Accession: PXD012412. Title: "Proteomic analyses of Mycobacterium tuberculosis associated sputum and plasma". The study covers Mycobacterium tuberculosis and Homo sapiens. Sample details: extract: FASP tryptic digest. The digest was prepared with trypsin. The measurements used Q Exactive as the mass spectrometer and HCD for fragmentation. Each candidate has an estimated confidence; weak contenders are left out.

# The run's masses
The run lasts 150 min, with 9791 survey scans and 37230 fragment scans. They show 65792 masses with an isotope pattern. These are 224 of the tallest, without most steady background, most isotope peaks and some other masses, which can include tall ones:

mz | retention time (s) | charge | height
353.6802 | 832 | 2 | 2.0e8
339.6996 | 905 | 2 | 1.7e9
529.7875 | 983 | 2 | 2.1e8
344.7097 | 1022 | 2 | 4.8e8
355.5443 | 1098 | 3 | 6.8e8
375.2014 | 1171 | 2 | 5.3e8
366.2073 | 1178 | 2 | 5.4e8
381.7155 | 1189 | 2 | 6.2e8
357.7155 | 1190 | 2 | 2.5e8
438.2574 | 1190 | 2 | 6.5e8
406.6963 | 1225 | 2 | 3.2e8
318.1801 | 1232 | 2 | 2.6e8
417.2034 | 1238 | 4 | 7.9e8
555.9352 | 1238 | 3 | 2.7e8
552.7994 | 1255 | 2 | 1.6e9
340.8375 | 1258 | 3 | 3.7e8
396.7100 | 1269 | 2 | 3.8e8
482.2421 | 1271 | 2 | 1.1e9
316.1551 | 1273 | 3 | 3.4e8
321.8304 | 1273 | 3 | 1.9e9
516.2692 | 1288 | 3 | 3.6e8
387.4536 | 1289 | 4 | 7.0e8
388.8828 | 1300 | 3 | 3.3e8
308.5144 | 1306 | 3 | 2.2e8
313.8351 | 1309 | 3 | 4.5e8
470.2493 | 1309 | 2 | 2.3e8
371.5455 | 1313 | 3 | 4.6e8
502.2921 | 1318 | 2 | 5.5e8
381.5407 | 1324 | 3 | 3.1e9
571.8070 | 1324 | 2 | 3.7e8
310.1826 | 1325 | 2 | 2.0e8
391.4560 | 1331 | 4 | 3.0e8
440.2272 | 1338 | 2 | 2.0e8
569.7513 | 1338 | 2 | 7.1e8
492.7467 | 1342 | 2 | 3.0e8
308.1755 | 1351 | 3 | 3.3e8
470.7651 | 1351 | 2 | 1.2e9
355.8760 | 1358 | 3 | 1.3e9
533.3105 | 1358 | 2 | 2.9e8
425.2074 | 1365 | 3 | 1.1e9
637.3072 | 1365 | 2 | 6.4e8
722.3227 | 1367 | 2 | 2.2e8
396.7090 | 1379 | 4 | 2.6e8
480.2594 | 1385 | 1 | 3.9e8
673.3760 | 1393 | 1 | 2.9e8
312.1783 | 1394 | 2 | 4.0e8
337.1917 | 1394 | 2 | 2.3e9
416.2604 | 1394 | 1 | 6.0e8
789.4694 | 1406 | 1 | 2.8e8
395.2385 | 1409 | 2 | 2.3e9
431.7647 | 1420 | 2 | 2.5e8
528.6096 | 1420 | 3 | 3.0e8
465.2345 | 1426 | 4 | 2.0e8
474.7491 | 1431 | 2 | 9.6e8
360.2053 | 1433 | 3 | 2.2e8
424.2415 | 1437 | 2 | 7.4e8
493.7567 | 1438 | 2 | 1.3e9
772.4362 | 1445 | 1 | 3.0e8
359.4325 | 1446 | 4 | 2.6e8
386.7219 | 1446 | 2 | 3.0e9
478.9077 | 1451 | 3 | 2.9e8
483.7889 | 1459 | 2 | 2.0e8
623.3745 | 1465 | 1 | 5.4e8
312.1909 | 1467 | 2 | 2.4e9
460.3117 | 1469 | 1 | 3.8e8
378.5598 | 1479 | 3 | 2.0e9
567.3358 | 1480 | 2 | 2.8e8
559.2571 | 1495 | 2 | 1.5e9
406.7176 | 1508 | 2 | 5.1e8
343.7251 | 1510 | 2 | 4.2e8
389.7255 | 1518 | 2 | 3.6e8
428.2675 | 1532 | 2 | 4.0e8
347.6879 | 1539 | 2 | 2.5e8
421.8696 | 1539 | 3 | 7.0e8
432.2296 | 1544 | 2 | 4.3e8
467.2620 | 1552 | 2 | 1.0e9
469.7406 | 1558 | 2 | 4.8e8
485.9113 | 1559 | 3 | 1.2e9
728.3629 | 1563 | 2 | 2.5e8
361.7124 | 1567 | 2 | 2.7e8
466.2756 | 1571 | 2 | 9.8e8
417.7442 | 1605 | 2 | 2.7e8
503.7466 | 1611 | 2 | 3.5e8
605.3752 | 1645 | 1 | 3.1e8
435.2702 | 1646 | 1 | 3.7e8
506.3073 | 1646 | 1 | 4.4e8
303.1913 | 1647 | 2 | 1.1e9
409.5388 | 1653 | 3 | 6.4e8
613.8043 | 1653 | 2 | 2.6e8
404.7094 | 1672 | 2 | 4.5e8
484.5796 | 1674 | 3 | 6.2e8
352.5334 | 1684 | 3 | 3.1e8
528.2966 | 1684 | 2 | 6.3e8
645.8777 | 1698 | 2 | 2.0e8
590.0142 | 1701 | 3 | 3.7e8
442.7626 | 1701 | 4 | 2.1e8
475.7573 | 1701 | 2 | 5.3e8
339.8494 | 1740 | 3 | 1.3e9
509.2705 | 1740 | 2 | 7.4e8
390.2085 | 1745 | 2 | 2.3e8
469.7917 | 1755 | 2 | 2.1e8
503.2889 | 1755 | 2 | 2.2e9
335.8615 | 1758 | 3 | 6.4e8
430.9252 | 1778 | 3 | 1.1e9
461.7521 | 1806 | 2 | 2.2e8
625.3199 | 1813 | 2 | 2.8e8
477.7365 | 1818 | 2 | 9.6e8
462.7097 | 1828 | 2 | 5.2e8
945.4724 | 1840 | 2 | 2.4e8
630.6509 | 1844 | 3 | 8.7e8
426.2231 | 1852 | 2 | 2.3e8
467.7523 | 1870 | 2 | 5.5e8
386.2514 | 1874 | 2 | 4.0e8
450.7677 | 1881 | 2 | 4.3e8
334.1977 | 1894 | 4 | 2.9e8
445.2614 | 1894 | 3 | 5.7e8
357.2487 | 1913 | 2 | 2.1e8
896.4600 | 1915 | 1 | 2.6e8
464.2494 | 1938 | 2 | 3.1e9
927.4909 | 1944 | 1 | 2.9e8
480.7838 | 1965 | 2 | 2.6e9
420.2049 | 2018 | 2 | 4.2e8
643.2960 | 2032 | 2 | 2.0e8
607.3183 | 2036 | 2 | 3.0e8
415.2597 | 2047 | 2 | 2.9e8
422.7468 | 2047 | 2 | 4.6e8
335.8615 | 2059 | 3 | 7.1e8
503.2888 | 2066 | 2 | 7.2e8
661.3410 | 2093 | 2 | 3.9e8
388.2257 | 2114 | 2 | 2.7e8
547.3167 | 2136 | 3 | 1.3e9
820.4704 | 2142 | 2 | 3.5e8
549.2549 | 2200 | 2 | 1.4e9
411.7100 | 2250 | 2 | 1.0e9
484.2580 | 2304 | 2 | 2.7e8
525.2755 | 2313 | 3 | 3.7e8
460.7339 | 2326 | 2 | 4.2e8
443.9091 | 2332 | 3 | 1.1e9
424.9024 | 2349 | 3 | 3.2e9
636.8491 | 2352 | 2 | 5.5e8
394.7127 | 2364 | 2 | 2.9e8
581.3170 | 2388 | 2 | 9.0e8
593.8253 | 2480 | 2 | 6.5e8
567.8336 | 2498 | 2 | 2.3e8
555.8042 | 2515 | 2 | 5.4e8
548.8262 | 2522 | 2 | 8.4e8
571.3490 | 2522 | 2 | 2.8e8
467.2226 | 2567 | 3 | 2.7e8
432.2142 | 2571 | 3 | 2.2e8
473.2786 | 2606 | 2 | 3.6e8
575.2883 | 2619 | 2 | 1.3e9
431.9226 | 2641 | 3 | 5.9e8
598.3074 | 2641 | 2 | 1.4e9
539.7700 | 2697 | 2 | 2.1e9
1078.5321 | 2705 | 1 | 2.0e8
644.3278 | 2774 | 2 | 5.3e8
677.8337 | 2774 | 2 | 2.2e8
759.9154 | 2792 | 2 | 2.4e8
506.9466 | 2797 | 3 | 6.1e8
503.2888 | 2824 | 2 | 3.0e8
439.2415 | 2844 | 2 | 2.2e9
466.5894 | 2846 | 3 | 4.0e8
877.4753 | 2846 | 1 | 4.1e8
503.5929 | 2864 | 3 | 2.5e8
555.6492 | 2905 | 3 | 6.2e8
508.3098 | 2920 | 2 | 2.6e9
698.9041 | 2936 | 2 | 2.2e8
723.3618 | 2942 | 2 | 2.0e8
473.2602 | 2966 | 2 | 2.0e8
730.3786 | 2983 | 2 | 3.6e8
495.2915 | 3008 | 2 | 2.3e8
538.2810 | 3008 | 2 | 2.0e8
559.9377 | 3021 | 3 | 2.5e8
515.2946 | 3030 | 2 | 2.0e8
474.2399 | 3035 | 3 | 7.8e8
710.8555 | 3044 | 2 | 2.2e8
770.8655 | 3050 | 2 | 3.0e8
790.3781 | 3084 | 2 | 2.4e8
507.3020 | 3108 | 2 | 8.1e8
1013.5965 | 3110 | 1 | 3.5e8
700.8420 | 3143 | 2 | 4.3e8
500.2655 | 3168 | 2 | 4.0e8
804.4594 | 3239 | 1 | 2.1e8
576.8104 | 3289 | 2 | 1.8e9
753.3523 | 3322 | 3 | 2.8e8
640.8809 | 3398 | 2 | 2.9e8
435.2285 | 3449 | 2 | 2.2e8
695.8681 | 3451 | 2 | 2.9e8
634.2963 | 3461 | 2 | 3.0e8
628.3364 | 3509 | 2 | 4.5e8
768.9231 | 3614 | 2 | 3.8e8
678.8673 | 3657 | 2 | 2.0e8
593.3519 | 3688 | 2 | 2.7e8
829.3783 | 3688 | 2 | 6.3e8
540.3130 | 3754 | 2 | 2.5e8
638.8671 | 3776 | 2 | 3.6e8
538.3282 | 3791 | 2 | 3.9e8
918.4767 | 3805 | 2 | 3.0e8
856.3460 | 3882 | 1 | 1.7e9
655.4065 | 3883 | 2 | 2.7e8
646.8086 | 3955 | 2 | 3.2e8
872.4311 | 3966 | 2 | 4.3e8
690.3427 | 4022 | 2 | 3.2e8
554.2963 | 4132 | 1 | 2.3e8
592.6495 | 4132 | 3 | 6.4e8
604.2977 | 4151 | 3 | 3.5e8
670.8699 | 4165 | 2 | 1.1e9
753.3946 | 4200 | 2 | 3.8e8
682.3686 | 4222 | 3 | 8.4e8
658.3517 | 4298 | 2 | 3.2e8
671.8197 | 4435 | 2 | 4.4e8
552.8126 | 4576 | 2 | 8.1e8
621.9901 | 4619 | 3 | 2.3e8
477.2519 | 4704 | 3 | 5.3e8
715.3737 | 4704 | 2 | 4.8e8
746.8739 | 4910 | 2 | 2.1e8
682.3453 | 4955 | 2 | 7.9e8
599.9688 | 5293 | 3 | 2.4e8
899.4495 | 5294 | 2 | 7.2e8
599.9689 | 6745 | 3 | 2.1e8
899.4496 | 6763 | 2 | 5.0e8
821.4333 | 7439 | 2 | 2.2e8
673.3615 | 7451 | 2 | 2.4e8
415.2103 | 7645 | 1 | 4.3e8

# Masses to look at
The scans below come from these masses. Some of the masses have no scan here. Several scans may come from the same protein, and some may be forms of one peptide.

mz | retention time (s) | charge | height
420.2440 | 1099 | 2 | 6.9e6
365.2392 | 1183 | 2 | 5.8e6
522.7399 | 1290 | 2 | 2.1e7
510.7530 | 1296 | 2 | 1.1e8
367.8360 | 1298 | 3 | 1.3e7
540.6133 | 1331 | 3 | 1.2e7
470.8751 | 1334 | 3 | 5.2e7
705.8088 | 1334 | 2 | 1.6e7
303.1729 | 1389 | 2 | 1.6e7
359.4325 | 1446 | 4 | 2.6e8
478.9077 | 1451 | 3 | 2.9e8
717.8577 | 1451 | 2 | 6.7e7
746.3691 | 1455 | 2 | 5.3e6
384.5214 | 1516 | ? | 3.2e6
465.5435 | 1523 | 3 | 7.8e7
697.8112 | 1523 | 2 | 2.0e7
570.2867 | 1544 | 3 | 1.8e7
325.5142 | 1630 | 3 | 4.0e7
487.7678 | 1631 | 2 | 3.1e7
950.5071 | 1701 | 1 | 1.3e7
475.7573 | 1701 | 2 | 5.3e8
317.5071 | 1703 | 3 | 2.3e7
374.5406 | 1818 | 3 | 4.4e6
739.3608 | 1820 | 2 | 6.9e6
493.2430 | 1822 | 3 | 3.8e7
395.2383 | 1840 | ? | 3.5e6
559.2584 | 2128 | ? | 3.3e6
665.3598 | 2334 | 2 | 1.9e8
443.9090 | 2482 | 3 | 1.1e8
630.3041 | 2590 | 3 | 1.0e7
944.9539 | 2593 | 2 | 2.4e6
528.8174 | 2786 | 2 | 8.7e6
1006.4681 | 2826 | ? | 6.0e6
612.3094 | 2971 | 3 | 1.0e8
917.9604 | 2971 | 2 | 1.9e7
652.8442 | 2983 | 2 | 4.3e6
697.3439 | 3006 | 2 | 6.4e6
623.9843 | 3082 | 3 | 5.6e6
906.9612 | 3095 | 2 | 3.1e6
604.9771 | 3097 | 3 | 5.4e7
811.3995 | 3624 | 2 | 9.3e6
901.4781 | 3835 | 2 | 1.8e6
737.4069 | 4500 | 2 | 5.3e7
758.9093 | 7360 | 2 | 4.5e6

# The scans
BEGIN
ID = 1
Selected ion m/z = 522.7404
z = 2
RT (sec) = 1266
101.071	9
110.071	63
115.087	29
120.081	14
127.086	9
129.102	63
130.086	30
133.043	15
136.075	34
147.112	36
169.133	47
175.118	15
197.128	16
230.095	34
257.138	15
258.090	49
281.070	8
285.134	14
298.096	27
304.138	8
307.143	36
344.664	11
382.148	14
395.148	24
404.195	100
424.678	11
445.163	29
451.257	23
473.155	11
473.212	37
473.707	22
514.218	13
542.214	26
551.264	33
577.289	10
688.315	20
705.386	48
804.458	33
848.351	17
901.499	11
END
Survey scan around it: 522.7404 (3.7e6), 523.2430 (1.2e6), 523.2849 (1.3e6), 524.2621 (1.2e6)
Matched peaks:
147.112  y1
307.143  y2
404.195  y3
551.264  y4
688.315  y5
344.664  y5++
848.351  y6
424.678  y6++
473.212  y7++
197.128  b2
129.102  y1-H2O
130.086  y1-NH3
169.133  a2
230.095  int. PC[Carbamidomethyl]-CO
257.138  int. HF-CO
258.090  int. PC[Carbamidomethyl]
285.134  int. HF
298.096  int. C[Carbamidomethyl]H
395.148  int. PC[Carbamidomethyl]H
445.163  int. C[Carbamidomethyl]HF
542.214  int. PC[Carbamidomethyl]HF
110.071  immonium H
120.081  immonium F
133.043  immonium C(cam)
Proposed sequence: VPC[Carbamidomethyl]HFPC[Carbamidomethyl]K [secure, 99%]

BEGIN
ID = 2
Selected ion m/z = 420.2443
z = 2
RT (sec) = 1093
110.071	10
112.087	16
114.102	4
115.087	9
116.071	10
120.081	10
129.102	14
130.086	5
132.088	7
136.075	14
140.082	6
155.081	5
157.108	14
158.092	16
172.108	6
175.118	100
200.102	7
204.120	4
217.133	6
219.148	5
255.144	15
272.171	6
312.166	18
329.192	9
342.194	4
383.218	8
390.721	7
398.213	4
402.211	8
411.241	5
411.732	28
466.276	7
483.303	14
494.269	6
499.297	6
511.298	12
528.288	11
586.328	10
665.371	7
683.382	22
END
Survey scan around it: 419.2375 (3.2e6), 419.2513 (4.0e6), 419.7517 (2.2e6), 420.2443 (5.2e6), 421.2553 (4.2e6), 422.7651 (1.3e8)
Matched peaks:
175.118  y1
499.297  y4
586.328  y5
683.382  y6
342.194  y6++
665.371  b6
157.108  y1-H2O
158.092  y1-NH3
411.241  parent-H2O++
411.732  parent-NH3++
112.087  immonium R-NH3
Proposed sequence: RPSLPNR [probable, 85%]; alternatively PRSNLPR [outside chance, 5%]; alternatively RNPSIPR [outside chance, 5%]
The evidence is split between these peptides.

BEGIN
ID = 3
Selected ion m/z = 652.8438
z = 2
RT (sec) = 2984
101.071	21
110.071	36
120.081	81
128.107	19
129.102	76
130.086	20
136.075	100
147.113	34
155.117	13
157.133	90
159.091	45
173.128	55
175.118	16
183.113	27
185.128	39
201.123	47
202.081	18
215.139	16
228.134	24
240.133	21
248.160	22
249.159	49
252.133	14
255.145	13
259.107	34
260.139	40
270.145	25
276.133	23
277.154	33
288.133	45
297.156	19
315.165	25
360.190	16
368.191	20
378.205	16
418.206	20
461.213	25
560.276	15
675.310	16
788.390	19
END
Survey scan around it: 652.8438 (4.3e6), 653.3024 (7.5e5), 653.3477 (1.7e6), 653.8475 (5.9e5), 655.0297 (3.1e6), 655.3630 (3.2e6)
Matched peaks:
248.160  y2
201.123  b2
183.113  b2-H2O
270.145  b3-H2O
173.128  a2
101.071  immonium Q
159.091  immonium W
Proposed sequence: VTSIQDWVQKT [outside chance, 35%]

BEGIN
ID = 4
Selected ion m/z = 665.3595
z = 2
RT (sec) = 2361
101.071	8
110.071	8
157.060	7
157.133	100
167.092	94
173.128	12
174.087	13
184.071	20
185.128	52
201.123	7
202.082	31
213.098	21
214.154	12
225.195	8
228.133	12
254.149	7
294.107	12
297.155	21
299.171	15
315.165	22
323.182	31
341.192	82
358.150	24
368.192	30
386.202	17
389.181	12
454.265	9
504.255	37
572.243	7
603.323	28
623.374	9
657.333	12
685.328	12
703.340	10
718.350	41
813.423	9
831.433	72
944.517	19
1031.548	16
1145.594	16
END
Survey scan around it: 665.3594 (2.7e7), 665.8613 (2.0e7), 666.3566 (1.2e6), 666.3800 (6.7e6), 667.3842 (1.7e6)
Matched peaks:
341.192  y2
504.255  y3
603.323  y4
718.350  y5
831.433  y6
944.517  y7
1031.548  y8
1145.594  y9
185.128  b2
299.171  b3
386.202  b4
323.182  y2-H2O
813.423  y6-H2O
368.192  b4-H2O
157.133  a2
173.128  int. SI-CO
174.087  int. NS-CO
184.071  int. NS-H2O
201.123  int. SI
202.082  int. NS
228.133  int. LN
297.155  int. LNS-H2O
315.165  int. LNS
358.150  int. YH[Carbamidomethyl]
572.243  int. DVYH[Carbamidomethyl]
110.071  immonium H
Proposed sequence: ALNSIIDVYH[Carbamidomethyl]K [favoured, 75%]

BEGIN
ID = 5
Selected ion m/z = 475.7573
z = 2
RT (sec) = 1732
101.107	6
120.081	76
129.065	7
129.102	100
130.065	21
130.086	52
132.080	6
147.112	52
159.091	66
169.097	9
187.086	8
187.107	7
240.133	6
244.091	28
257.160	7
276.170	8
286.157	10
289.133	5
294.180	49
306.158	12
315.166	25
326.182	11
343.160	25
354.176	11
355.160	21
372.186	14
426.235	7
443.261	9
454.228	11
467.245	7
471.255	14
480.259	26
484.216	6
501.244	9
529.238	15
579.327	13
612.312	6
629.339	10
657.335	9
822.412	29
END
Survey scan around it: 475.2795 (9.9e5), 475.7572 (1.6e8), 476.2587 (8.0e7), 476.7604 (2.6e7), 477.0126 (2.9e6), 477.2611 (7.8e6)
Matched peaks:
147.112  y1
294.180  y2
480.259  y3
579.327  y4
822.412  y7
257.160  b3
372.186  b4
471.255  b5
657.335  b6
129.102  y1-H2O
130.086  y1-NH3
276.170  y2-H2O
169.097  b2-NH3
240.133  b3-NH3
354.176  b4-H2O
355.160  b4-NH3
454.228  b5-NH3
101.107  a1
443.261  a5
629.339  a6
467.245  parent-NH3++
129.065  int. GA
244.091  int. GAD
343.160  int. GADV
120.081  immonium F
159.091  immonium W
Proposed sequence: KGADVWFK [secure, 99%]

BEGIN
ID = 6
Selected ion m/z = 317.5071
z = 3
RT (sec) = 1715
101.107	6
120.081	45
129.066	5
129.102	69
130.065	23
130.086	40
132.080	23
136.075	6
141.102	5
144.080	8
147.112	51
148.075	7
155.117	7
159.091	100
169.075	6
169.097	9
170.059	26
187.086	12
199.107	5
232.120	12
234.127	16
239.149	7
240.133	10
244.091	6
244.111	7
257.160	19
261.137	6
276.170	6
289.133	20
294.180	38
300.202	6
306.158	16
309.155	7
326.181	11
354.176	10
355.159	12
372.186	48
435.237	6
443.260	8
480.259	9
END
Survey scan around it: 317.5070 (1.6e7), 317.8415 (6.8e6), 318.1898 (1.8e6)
The same neutral mass as scan 5, in a different charge state and at about the same time. Recurring here: that scan's b3, b4, y1, y2 and y3.
Matched peaks:
147.112  y1
294.180  y2
480.259  y3
257.160  b3
372.186  b4
129.102  y1-H2O
130.086  y1-NH3
276.170  y2-H2O
232.120  y3-NH3++
169.097  b2-NH3
239.149  b3-H2O
240.133  b3-NH3
120.081  b3-H2O++
354.176  b4-H2O
355.159  b4-NH3
101.107  a1
129.066  int. GA
244.091  int. GAD
159.091  immonium W
Proposed sequence: KGADVWFK [secure, 99%]

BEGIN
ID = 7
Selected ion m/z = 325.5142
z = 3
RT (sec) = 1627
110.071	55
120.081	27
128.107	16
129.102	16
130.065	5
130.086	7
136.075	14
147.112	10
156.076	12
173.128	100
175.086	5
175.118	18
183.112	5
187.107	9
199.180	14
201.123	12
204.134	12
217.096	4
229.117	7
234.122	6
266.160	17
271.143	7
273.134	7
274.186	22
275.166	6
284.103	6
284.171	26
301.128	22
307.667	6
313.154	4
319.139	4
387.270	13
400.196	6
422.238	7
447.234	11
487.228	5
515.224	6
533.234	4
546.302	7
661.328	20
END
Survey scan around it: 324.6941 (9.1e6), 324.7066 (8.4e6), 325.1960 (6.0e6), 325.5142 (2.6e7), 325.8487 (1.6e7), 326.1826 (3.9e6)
Matched peaks:
147.112  y1
284.171  y2
447.234  y3
546.302  y4
661.328  y5
201.123  b2
129.102  y1-H2O
130.086  y1-NH3
266.160  y2-H2O
183.112  b2-H2O
173.128  a2
229.117  int. ID
273.134  int. YH-CO
301.128  int. YH
400.196  int. VYH
515.224  int. DVYH
110.071  immonium H
136.075  immonium Y
Proposed sequence: SIIDVYHK [secure, 99%]

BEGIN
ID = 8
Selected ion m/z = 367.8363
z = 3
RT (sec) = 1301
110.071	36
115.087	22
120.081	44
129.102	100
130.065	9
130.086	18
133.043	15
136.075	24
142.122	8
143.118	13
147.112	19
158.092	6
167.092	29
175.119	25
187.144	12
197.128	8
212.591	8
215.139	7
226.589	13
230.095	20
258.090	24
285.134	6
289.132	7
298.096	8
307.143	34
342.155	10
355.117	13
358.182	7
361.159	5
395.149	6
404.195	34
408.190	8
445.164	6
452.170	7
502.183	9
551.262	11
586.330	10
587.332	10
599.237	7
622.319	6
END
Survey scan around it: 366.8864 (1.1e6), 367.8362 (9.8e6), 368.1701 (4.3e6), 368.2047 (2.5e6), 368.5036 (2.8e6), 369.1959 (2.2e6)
Against scan 1, this peptide measures about 57.02 Da heavier. Shared peaks include scan 1's b2, y1, y2, y3 and y4.
Matched peaks:
147.112  y1
307.143  y2
404.195  y3
551.262  y4
197.128  b2
129.102  y1-H2O
130.086  y1-NH3
289.132  y2-H2O
452.170  int. PC[Carbamidomethyl]H[Carbamidomethyl]
502.183  int. C[Carbamidomethyl]H[Carbamidomethyl]F
599.237  int. PC[Carbamidomethyl]H[Carbamidomethyl]F
110.071  immonium H
120.081  immonium F
133.043  immonium C(cam)
Proposed sequence: VPC[Carbamidomethyl]H[Carbamidomethyl]FPC[Carbamidomethyl]K [uncertain, 60%]; alternatively [Carbamidomethyl]-VPC[Carbamidomethyl]HFPC[Carbamidomethyl]K [outside chance, 25%]
The doubt is over which residue is modified.

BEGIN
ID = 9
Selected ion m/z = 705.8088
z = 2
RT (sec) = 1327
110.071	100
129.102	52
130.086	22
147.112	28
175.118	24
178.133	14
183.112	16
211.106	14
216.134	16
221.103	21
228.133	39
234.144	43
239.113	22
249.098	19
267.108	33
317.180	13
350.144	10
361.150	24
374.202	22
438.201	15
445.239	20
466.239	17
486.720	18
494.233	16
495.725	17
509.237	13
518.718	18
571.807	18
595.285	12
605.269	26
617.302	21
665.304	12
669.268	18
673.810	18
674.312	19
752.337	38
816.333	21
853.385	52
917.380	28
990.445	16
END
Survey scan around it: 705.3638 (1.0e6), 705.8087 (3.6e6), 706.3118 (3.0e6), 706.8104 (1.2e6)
Matched peaks:
147.112  y1
234.144  y2
438.201  y4
509.237  y5
669.268  y6
816.333  y7
917.380  y8
228.133  b2
494.233  b4
595.285  b5
129.102  y1-H2O
130.086  y1-NH3
216.134  y2-H2O
317.180  y3-CH4SO
374.202  y4-CH4SO
445.239  y5-CH4SO
605.269  y6-CH4SO
752.337  y7-CH4SO
853.385  y8-CH4SO
990.445  y9-CH4SO
518.718  y9-H2O++
211.106  b2-NH3
466.239  a4
673.810  parent-CH4SO++
221.103  int. HT-H2O
239.113  int. HT
249.098  int. EH-H2O
267.108  int. EH
110.071  immonium H
674.312  parent-CH4SO++ 13C
Proposed sequence: LNEHTFC[Carbamidomethyl]AGM[Oxidation]SK [secure, 99%]

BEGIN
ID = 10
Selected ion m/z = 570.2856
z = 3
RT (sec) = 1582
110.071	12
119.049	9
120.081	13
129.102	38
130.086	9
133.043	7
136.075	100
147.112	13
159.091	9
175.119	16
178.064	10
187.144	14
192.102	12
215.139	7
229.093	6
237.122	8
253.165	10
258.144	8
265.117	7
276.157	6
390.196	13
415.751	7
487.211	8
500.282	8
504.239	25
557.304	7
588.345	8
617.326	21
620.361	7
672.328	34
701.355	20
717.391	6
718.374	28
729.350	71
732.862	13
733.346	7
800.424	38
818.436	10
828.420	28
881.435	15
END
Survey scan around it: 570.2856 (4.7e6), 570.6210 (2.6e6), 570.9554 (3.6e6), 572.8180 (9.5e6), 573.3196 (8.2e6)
Matched peaks:
147.112  y1
276.157  y2
390.196  y3
504.239  y4
617.326  y5
718.374  y6
881.435  y7
500.282  b4
557.304  b5
672.328  b6
729.350  b7
828.420  b8
129.102  y1-H2O
130.086  y1-NH3
258.144  y2-H2O
487.211  y4-NH3
701.355  y6-NH3
253.165  b2-NH3
800.424  a8
187.144  int. TL-CO
215.139  int. TL
229.093  int. NN
237.122  int. YT-CO
265.117  int. YT
136.075  immonium Y
Proposed sequence: LRTEGDGVYTLNNEK [secure, 99%]

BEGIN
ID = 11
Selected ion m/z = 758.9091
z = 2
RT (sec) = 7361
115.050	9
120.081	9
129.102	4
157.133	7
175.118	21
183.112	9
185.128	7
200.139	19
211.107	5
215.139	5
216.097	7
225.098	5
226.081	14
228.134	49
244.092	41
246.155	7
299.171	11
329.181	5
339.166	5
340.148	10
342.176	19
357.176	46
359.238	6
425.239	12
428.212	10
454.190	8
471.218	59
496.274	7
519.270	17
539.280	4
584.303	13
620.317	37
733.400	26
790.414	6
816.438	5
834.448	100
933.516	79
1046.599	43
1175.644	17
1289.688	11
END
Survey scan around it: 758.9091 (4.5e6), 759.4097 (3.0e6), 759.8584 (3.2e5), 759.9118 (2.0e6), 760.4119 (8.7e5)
Matched peaks:
175.118  y1
733.400  y6
834.448  y7
933.516  y8
1289.688  y12
228.134  b2
584.303  b6
816.438  y7-H2O
129.102  a1
200.139  a2
157.133  int. AL-CO
185.128  int. AL
244.092  int. ADG
329.181  int. QVT
357.176  int. LADG
Proposed sequence: [Carbamyl]-LALADGVTMQVTVR [outside chance, 35%]

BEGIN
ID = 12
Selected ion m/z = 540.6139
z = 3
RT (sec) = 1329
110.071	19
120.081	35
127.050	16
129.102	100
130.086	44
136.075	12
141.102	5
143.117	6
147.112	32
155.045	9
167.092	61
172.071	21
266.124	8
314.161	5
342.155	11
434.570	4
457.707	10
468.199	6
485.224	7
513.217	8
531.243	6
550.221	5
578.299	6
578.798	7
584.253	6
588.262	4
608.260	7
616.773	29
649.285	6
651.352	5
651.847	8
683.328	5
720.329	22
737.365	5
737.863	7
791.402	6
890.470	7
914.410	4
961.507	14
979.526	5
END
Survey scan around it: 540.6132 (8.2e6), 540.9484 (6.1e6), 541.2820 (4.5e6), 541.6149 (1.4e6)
Matched peaks: -
Proposed sequence: no reliable match

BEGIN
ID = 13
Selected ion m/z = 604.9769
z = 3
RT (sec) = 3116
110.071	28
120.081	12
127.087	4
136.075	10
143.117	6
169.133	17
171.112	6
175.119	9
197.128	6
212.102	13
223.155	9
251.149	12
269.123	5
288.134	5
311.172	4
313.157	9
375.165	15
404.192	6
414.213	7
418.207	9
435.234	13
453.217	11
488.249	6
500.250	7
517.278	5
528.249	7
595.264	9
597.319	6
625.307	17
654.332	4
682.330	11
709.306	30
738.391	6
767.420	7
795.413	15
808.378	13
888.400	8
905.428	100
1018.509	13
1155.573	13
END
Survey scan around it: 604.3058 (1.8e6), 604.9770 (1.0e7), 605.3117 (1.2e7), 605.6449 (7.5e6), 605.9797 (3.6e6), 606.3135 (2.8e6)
Matched peaks:
175.119  y1
435.234  y3
595.264  y4
709.306  y5
808.378  y6
905.428  y7
453.217  y7++
1018.509  y8
1155.573  y9
171.112  b2
795.413  b7
418.207  y3-NH3
888.400  y7-NH3
528.249  b5-NH3
143.117  a2
767.420  a7
169.133  int. PV-CO
197.128  int. PV
212.102  int. PN
223.155  int. LH-CO
251.149  int. LH
269.123  int. GPN
311.172  int. PVN
375.165  int. PNY
414.213  int. YLH
488.249  int. PNYL
625.307  int. PNYLH
738.391  int. PNYLHI
110.071  immonium H
136.075  immonium Y
Proposed sequence: LGPNYLHIPVNC[Carbamidomethyl]PYR [secure, 99%]

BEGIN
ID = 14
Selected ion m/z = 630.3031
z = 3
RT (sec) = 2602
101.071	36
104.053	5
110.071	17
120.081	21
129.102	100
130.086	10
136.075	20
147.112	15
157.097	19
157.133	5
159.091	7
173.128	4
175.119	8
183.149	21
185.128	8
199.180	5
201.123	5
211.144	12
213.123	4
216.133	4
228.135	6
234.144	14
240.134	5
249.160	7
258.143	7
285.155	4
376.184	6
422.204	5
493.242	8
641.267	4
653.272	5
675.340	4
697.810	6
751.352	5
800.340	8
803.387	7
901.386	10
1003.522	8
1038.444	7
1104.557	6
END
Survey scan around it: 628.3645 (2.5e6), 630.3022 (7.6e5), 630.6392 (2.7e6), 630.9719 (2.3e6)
Matched peaks:
147.112  y1
234.144  y2
422.204  y4
493.242  y5
653.272  y6
800.340  y7
901.386  y8
1038.444  y9
641.267  y11++
697.810  y12++
157.097  b2
285.155  b3
130.086  y1-NH3
216.133  y2-H2O
129.102  a2
183.149  int. PI-CO
211.144  int. PI
228.135  int. VQ
101.071  immonium Q
104.053  immonium M
110.071  immonium H
120.081  immonium F
Proposed sequence: GVQPILNEHTFC[Carbamidomethyl]AGMSK [secure, 99%]

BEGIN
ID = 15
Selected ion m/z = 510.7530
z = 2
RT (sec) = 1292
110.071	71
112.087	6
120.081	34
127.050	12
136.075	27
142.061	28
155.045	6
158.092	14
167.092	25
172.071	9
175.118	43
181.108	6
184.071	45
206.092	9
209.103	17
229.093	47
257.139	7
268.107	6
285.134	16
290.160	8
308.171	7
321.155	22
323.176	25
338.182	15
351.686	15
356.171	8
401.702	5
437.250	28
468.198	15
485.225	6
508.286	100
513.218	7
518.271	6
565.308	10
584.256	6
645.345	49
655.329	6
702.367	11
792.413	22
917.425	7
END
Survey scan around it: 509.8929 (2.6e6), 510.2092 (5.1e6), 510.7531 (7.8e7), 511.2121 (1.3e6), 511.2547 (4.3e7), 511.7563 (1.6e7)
Matched peaks:
175.118  y1
338.182  y2
437.250  y3
508.286  y4
645.345  y5
323.176  y5++
792.413  y6
229.093  b2
513.218  b4
584.256  b5
158.092  y1-NH3
321.155  y2-NH3
485.225  a4
181.108  int. HA-CO
209.103  int. HA
257.139  int. FH-CO
285.134  int. FH
308.171  int. HAV
356.171  int. FHA
110.071  immonium H
112.087  immonium R-NH3
120.081  immonium F
136.075  immonium Y
Proposed sequence: [Carbamidomethyl]-GNFHAVYR [favoured, 75%]

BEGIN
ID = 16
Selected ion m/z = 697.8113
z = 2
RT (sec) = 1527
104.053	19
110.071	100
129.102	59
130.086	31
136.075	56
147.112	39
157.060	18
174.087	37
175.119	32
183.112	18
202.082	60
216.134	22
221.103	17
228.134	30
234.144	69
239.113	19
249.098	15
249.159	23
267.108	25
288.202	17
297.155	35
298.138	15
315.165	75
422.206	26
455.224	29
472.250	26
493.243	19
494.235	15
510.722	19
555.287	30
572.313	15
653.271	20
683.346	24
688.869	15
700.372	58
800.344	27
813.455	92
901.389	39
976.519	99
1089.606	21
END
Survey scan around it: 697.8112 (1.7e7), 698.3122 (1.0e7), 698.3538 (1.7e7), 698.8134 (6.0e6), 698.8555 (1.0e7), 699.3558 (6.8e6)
Compared with scan 9, the neutral mass is about 16.00 Da lighter. Recurring here: scan 9's b2, b4, y1 and y2. Moved by the same mass: scan 9's y4 to 422.206, y5 to 493.243, y6 to 653.271, y7 to 800.344, y8 to 901.389.
Matched peaks:
147.112  y1
234.144  y2
422.206  y4
493.243  y5
653.271  y6
800.344  y7
901.389  y8
228.134  b2
494.235  b4
129.102  y1-H2O
130.086  y1-NH3
216.134  y2-H2O
510.722  y9-H2O++
104.053  immonium M
110.071  immonium H
Proposed sequence: LNEHTFC[Carbamidomethyl]AGMSK [secure, 99%]

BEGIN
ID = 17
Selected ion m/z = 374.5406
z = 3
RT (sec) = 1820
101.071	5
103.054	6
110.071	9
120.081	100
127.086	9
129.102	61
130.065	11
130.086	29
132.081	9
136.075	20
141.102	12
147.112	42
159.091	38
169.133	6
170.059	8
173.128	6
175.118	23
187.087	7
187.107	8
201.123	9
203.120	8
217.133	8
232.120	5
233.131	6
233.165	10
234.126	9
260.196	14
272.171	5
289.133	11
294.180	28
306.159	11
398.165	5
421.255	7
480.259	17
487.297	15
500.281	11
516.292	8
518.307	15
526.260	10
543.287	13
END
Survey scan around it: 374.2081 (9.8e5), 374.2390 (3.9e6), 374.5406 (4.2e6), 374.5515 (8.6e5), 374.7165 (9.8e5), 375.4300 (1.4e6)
Against scan 5, this peptide measures about 171.10 Da heavier. Recurring here: scan 5's y1, y2 and y3. Moved by the same mass: scan 5's b4 to 543.287 (b5 here).
Matched peaks:
147.112  y1
294.180  y2
480.259  y3
543.287  b5
129.102  y1-H2O
130.086  y1-NH3
232.120  y3-NH3++
526.260  b5-NH3
120.081  immonium F
159.091  immonium W
Proposed sequence: K[Carbamyl]KGADVWFK [uncertain, 50%]; alternatively [Carbamyl]-KKGADVWFK [outside chance, 20%]; alternatively KK[Carbamyl]GADVWFK [outside chance, 15%]
The doubt is over which residue is modified.

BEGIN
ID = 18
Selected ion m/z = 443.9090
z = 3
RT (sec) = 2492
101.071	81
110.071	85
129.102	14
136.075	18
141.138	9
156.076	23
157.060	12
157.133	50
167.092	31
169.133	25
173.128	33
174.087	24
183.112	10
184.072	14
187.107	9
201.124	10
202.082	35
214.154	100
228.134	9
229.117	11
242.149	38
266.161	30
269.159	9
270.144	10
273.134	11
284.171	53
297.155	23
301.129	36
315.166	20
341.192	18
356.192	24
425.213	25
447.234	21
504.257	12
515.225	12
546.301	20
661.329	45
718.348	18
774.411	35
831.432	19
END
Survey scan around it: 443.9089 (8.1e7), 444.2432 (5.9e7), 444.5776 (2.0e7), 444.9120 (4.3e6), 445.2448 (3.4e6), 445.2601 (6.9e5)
Relative to scan 7, this peptide measures about 355.18 Da heavier. The peaks in common include that scan's y2, y3, y4 and y5.
Matched peaks:
284.171  y2
447.234  y3
546.301  y4
661.329  y5
774.411  y6
242.149  b2
356.192  b3
129.102  y1-H2O
266.161  y2-H2O
425.213  b4-H2O
101.071  a1
214.154  a2
173.128  int. SI-CO
174.087  int. NS-CO
183.112  int. SI-H2O
184.072  int. NS-H2O
201.124  int. SI
202.082  int. NS
228.134  int. LN
229.117  int. ID
273.134  int. YH-CO
297.155  int. LNS-H2O
301.129  int. YH
315.166  int. LNS
515.225  int. DVYH
110.071  immonium H
136.075  immonium Y
Proposed sequence: [Carbamidomethyl]-ALNSIIDVYHK [favoured, 70%]

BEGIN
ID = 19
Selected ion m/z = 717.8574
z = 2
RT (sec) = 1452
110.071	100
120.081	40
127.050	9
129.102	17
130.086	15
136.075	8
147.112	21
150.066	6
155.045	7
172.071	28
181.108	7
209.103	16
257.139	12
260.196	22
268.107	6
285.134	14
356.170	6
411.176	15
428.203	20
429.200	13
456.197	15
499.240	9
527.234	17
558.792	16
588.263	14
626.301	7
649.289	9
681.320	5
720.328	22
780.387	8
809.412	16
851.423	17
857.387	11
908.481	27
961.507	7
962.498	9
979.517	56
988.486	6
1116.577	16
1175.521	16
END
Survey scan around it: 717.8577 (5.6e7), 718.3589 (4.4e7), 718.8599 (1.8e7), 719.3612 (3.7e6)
Matched peaks:
147.112  y1
260.196  y2
809.412  y6
908.481  y7
979.517  y8
1116.577  y9
558.792  y9++
172.071  b2
456.197  b4
527.234  b5
626.301  b6
1175.521  b10
588.263  b10++
129.102  y1-H2O
130.086  y1-NH3
961.507  y8-H2O
962.498  y8-NH3
155.045  b2-NH3
428.203  a4
499.240  a5
181.108  int. HA-CO
209.103  int. HA
257.139  int. FH-CO
285.134  int. FH
356.170  int. FHA
110.071  immonium H
120.081  immonium F
136.075  immonium Y
Proposed sequence: GNFHAVYRDDLK [secure, 99%]

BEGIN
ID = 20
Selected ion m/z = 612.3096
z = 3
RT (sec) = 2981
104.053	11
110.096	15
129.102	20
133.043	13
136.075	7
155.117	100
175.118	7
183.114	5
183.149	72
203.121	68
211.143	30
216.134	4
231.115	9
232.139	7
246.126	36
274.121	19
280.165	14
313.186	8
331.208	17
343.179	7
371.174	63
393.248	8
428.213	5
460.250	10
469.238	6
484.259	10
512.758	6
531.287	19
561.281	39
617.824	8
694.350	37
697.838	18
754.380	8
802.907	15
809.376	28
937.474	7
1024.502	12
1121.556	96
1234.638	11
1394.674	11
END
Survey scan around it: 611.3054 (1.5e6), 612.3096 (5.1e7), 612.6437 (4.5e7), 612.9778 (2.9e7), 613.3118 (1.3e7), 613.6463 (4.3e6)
Matched peaks:
175.118  y1
232.139  y2
331.208  y3
460.250  y4
531.287  y5
694.350  y6
809.376  y7
937.474  y8
469.238  y8++
1024.502  y9
512.758  y9++
1121.556  y10
561.281  y10++
1234.638  y11
617.824  y11++
1394.674  y12
697.838  y12++
754.380  y13++
802.907  y14++
231.115  b2
203.121  a2
183.149  int. PI-CO
211.143  int. PI
216.134  int. SK
246.126  int. IC[Carbamidomethyl]-CO
274.121  int. IC[Carbamidomethyl]
313.186  int. PSK
371.174  int. PIC[Carbamidomethyl]
428.213  int. PSKD
484.259  int. PIC[Carbamidomethyl]L
104.053  immonium M
133.043  immonium C(cam)
136.075  immonium Y
Proposed sequence: VMPIC[Carbamidomethyl]LPSKDYAEVGR [secure, 99%]

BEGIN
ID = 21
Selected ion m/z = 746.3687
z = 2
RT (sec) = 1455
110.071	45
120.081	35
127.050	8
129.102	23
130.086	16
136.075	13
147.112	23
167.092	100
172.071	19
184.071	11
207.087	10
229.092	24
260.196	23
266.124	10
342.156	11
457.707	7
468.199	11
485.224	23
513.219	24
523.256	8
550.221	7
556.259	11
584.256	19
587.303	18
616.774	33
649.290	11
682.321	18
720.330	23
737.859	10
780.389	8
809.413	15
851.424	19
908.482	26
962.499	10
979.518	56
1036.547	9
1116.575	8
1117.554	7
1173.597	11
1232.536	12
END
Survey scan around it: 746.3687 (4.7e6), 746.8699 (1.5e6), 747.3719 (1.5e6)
Compared with scan 19, the neutral mass is about 57.02 Da heavier. The peaks in common include scan 19's b2, y1, y2, y6, y7 and y8. Shifted by that mass, divided by the ion's charge: scan 19's b4 to 513.219, b5 to 584.256, b10 to 1232.536, b10++ to 616.774, y9 to 1173.597.
Matched peaks:
147.112  y1
260.196  y2
809.413  y6
908.482  y7
979.518  y8
1173.597  y9
587.303  y9++
172.071  b2
513.219  b4
584.256  b5
1232.536  b10
616.774  b10++
129.102  y1-H2O
130.086  y1-NH3
962.499  y8-NH3
485.224  a4
556.259  a5
737.859  parent-NH3++
266.124  int. H[Carbamidomethyl]A
342.156  int. FH[Carbamidomethyl]
550.221  int. YRDD
110.071  immonium H
120.081  immonium F
136.075  immonium Y
Proposed sequence: GNFH[Carbamidomethyl]AVYRDDLK [favoured, 75%]

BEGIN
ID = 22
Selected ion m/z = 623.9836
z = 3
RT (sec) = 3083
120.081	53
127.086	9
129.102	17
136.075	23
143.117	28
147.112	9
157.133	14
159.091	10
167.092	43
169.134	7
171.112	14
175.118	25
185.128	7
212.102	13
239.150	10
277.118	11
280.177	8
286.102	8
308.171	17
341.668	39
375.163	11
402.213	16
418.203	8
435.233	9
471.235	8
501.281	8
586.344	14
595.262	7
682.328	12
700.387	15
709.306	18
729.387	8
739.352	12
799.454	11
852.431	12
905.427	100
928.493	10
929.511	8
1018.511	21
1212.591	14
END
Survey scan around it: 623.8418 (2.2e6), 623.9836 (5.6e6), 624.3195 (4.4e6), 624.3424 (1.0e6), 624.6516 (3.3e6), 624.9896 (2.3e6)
Against scan 13, this peptide measures about 57.02 Da heavier. The peaks in common include that scan's b2, y1, y3, y4, y5, y7 and y8. Moved by the same mass: scan 13's b7 to 852.431, y9 to 1212.591.
Matched peaks:
175.118  y1
435.233  y3
595.262  y4
709.306  y5
905.427  y7
1018.511  y8
1212.591  y9
171.112  b2
852.431  b7
418.203  y3-NH3
143.117  a2
212.102  int. PN
280.177  int. LH[Carbamidomethyl]-CO
308.171  int. LH[Carbamidomethyl]
375.163  int. PNY
471.235  int. YLH[Carbamidomethyl]
682.328  int. PNYLH[Carbamidomethyl]
136.075  immonium Y
Proposed sequence: LGPNYLH[Carbamidomethyl]IPVNC[Carbamidomethyl]PYR [probable, 90%]

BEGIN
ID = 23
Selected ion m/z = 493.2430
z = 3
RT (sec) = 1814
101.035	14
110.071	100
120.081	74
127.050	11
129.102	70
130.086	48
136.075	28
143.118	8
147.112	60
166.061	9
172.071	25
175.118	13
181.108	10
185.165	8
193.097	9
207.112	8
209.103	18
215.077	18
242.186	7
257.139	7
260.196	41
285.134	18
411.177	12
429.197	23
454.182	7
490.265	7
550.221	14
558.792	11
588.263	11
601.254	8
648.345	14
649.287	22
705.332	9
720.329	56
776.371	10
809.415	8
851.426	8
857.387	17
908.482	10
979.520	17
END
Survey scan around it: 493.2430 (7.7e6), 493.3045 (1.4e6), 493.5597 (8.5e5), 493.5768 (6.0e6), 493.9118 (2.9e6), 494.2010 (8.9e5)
Relative to scan 19, the neutral mass is about 43.01 Da heavier. The peaks in common include that scan's y1, y2, y6, y7, y8 and y9++. Shifted by that mass: scan 19's b2 to 215.077.
Matched peaks:
147.112  y1
260.196  y2
809.415  y6
908.482  y7
979.520  y8
490.265  y8++
558.792  y9++
101.035  b1
215.077  b2
129.102  y1-H2O
130.086  y1-NH3
242.186  y2-H2O
601.254  b10-NH3++
181.108  int. HA-CO
209.103  int. HA
257.139  int. FH-CO
285.134  int. FH
550.221  int. YRDD
110.071  immonium H
120.081  immonium F
136.075  immonium Y
Proposed sequence: [Carbamyl]-GNFHAVYRDDLK [probable, 85%]

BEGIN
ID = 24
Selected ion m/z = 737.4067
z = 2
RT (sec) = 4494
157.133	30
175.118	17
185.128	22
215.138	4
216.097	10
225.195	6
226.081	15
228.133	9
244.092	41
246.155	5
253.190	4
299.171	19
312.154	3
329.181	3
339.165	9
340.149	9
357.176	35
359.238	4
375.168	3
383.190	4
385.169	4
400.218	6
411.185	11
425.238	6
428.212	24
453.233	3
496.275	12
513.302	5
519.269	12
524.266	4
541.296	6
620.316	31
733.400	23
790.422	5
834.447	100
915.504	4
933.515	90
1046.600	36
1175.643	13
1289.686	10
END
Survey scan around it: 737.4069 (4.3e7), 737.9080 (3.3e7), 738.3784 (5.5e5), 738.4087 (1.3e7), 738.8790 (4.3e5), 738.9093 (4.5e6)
Matched peaks:
175.118  y1
733.400  y6
834.447  y7
933.515  y8
1289.686  y12
185.128  b2
541.296  b6
915.504  y8-H2O
157.133  a2
513.302  a6
228.133  int. QV
244.092  int. ADG
329.181  int. QVT
357.176  int. LADG
Proposed sequence: LALADGVTMQVTVR [probable, 90%]

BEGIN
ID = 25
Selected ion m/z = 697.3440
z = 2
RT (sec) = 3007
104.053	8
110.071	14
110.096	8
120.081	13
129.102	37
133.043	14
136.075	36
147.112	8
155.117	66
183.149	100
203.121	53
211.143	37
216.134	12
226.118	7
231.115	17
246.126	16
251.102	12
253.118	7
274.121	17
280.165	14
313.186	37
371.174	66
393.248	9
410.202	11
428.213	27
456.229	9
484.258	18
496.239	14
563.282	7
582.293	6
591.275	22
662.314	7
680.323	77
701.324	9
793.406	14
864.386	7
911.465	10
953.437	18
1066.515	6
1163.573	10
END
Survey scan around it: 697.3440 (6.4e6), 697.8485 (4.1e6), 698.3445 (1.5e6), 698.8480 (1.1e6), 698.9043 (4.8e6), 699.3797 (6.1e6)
Against scan 20, the neutral mass is about 441.23 Da lighter. Recurring here: that scan's b2. Shifted by that mass: that scan's y6 to 253.118 (y2 here), y8 to 496.239 (y4 here), y10 to 680.323 (y6 here), y11 to 793.406 (y7 here), y12 to 953.437 (y8 here).
Matched peaks:
253.118  y2
496.239  y4
680.323  y6
793.406  y7
953.437  y8
1066.515  y9
1163.573  y10
582.293  y10++
231.115  b2
662.314  y6-H2O
203.121  a2
313.186  int. PSK
371.174  int. PIC[Carbamidomethyl]
428.213  int. PSKD
484.258  int. PIC[Carbamidomethyl]L
591.275  int. PSKDY
104.053  immonium M
133.043  immonium C(cam)
136.075  immonium Y
Proposed sequence: VMPIC[Carbamidomethyl]LPSKDYA [secure, 99%]

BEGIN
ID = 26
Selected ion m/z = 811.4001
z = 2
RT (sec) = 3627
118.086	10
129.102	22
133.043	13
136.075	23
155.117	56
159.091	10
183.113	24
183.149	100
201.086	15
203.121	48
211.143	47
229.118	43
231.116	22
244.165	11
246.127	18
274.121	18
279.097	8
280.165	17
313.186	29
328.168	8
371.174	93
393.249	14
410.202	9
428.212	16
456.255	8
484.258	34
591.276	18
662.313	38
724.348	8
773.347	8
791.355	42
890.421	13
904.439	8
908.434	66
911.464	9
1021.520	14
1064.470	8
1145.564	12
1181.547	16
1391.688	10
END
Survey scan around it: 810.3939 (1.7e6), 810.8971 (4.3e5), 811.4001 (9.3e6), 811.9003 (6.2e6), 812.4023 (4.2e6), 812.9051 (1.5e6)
Relative to scan 20, the neutral mass is about 213.12 Da lighter. Recurring here: that scan's b2. Shifted by that mass: scan 20's y3 to 118.086 (y1 here), y8 to 724.348 (y6 here), y10 to 908.434 (y8 here), y11 to 1021.520 (y9 here), y12 to 1181.547 (y10 here).
Matched peaks:
118.086  y1
724.348  y6
908.434  y8
1021.520  y9
1181.547  y10
591.276  y10++
1391.688  y12
231.116  b2
328.168  b3
229.118  y2-H2O
890.421  y8-H2O
203.121  a2
313.186  int. PSK
371.174  int. PIC[Carbamidomethyl]
428.212  int. PSKD
484.258  int. PIC[Carbamidomethyl]L
662.313  int. PSKDYA
133.043  immonium C(cam)
136.075  immonium Y
Proposed sequence: VMPIC[Carbamidomethyl]LPSKDYAEV [secure, 99%]

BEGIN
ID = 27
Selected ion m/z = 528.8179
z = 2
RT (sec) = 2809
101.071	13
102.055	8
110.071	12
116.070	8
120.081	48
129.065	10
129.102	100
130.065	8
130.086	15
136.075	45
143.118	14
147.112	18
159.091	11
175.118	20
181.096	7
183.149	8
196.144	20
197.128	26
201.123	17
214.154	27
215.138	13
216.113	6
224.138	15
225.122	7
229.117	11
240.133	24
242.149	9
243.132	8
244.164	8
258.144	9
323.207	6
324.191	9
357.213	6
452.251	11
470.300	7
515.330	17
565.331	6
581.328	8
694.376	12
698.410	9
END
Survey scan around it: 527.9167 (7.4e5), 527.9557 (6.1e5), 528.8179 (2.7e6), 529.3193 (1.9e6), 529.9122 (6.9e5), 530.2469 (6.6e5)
Matched peaks:
242.149  b2
698.410  y6-H2O
224.138  b2-H2O
225.122  b2-NH3
323.207  b3-H2O
324.191  b3-NH3
452.251  b4-H2O
565.331  b5-H2O
694.376  b6-H2O
101.071  a1
214.154  a2
102.055  immonium E
Proposed sequence: QLVEIEKVV [uncertain, 60%]

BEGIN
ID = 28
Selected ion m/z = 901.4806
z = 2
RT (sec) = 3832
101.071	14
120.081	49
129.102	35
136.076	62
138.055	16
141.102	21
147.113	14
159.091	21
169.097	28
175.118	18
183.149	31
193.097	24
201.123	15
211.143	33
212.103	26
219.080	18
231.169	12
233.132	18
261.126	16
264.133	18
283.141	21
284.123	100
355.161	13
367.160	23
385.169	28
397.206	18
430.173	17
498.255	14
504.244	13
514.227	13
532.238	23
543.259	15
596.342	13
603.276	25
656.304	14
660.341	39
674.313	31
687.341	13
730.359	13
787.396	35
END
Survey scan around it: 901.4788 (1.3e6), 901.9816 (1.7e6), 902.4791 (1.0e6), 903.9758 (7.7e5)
Matched peaks:
231.169  y2
660.341  y6
211.143  b2
397.206  b4
498.255  b5
787.396  b8
596.342  y6-CH4SO
183.149  a2
283.141  int. PNA
284.123  int. PAD
385.169  int. PADT
430.173  int. PNAM[Oxidation]
532.238  int. PADTF
543.259  int. PNAM[Oxidation]L
603.276  int. PADTFA
120.081  immonium F
Proposed sequence: IPADTFAALKNPNAM[Oxidation]LV [uncertain, 60%]

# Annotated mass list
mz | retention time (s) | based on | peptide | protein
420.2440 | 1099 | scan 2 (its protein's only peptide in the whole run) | RPSLPNR | Uncharacterized protein (A0A655A6E0) (rests on one peptide)
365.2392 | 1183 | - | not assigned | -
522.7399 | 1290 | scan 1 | VPC[Carbamidomethyl]HFPC[Carbamidomethyl]K | PIGR
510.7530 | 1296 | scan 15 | [Carbamidomethyl]-GNFHAVYR (uncertain) | S100A8, if the peptide is right
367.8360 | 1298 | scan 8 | VPC[Carbamidomethyl]H[Carbamidomethyl]FPC[Carbamidomethyl]K (site uncertain) | PIGR
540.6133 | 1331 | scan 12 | not assigned | -
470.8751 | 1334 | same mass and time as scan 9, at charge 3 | LNEHTFC[Carbamidomethyl]AGM[Oxidation]SK | HP
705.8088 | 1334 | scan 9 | LNEHTFC[Carbamidomethyl]AGM[Oxidation]SK | HP
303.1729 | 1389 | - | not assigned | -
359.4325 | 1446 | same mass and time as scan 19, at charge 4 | GNFHAVYRDDLK | S100A8
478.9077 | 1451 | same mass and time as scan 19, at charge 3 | GNFHAVYRDDLK | S100A8
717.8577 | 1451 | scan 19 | GNFHAVYRDDLK | S100A8
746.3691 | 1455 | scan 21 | GNFH[Carbamidomethyl]AVYRDDLK (uncertain) | S100A8, if the peptide is right
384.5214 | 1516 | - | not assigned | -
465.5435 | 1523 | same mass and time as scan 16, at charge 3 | LNEHTFC[Carbamidomethyl]AGMSK | HP
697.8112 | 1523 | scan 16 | LNEHTFC[Carbamidomethyl]AGMSK | HP
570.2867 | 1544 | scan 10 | LRTEGDGVYTLNNEK | HP
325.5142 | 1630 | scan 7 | SIIDVYHK | S100A8
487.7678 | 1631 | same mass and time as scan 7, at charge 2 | SIIDVYHK | S100A8
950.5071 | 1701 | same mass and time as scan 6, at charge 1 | KGADVWFK | S100A8
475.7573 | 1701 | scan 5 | KGADVWFK | S100A8
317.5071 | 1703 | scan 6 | KGADVWFK | S100A8
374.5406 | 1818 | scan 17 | K[Carbamyl]KGADVWFK (site uncertain) | S100A8
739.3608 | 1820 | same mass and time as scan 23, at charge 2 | [Carbamyl]-GNFHAVYRDDLK | S100A8
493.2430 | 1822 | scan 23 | [Carbamyl]-GNFHAVYRDDLK | S100A8
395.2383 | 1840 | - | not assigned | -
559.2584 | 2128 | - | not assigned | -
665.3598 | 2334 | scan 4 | ALNSIIDVYH[Carbamidomethyl]K (uncertain) | S100A8, if the peptide is right
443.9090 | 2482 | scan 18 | [Carbamidomethyl]-ALNSIIDVYHK (uncertain) | S100A8, if the peptide is right
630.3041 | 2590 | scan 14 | GVQPILNEHTFC[Carbamidomethyl]AGMSK | HP
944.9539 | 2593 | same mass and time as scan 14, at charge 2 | GVQPILNEHTFC[Carbamidomethyl]AGMSK | HP
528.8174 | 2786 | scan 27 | QLVEIEKVV (uncertain) | HP (or a close relative), if the peptide is right
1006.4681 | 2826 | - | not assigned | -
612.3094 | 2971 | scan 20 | VMPIC[Carbamidomethyl]LPSKDYAEVGR | HP
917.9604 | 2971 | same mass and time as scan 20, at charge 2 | VMPIC[Carbamidomethyl]LPSKDYAEVGR | HP
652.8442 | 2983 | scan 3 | VTSIQDWVQKT (only a guess) | HP, if the peptide is right
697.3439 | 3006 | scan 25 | VMPIC[Carbamidomethyl]LPSKDYA | HP
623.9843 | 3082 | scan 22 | LGPNYLH[Carbamidomethyl]IPVNC[Carbamidomethyl]PYR | CAT
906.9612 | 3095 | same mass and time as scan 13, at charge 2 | LGPNYLHIPVNC[Carbamidomethyl]PYR | CAT
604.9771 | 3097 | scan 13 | LGPNYLHIPVNC[Carbamidomethyl]PYR | CAT
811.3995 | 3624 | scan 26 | VMPIC[Carbamidomethyl]LPSKDYAEV | HP
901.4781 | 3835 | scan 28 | IPADTFAALKNPNAM[Oxidation]LV (uncertain) | IQGAP1, if the peptide is right
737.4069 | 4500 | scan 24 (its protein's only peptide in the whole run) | LALADGVTMQVTVR | COPG2 (rests on one peptide)
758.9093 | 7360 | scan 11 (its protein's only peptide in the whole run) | [Carbamyl]-LALADGVTMQVTVR (only a guess) | COPG2, if the peptide is right (rests on one peptide)

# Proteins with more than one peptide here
- Scans 5, 6, 7, 17, 19 and 23: 4 peptides of Protein S100-A8 (S100A8, P05109). These scans cover residues 11-18, 24-35 and 48-56 of its 93 residues. Scans 4, 15, 18 and 21 may belong here too.
- Scans 9, 10, 14, 16, 20, 25 and 26: 6 peptides of Haptoglobin (HP, P00738). These scans cover residues 117-131, 262-277 and 329-345 of its 406 residues. Scans 3 and 27 may belong here too.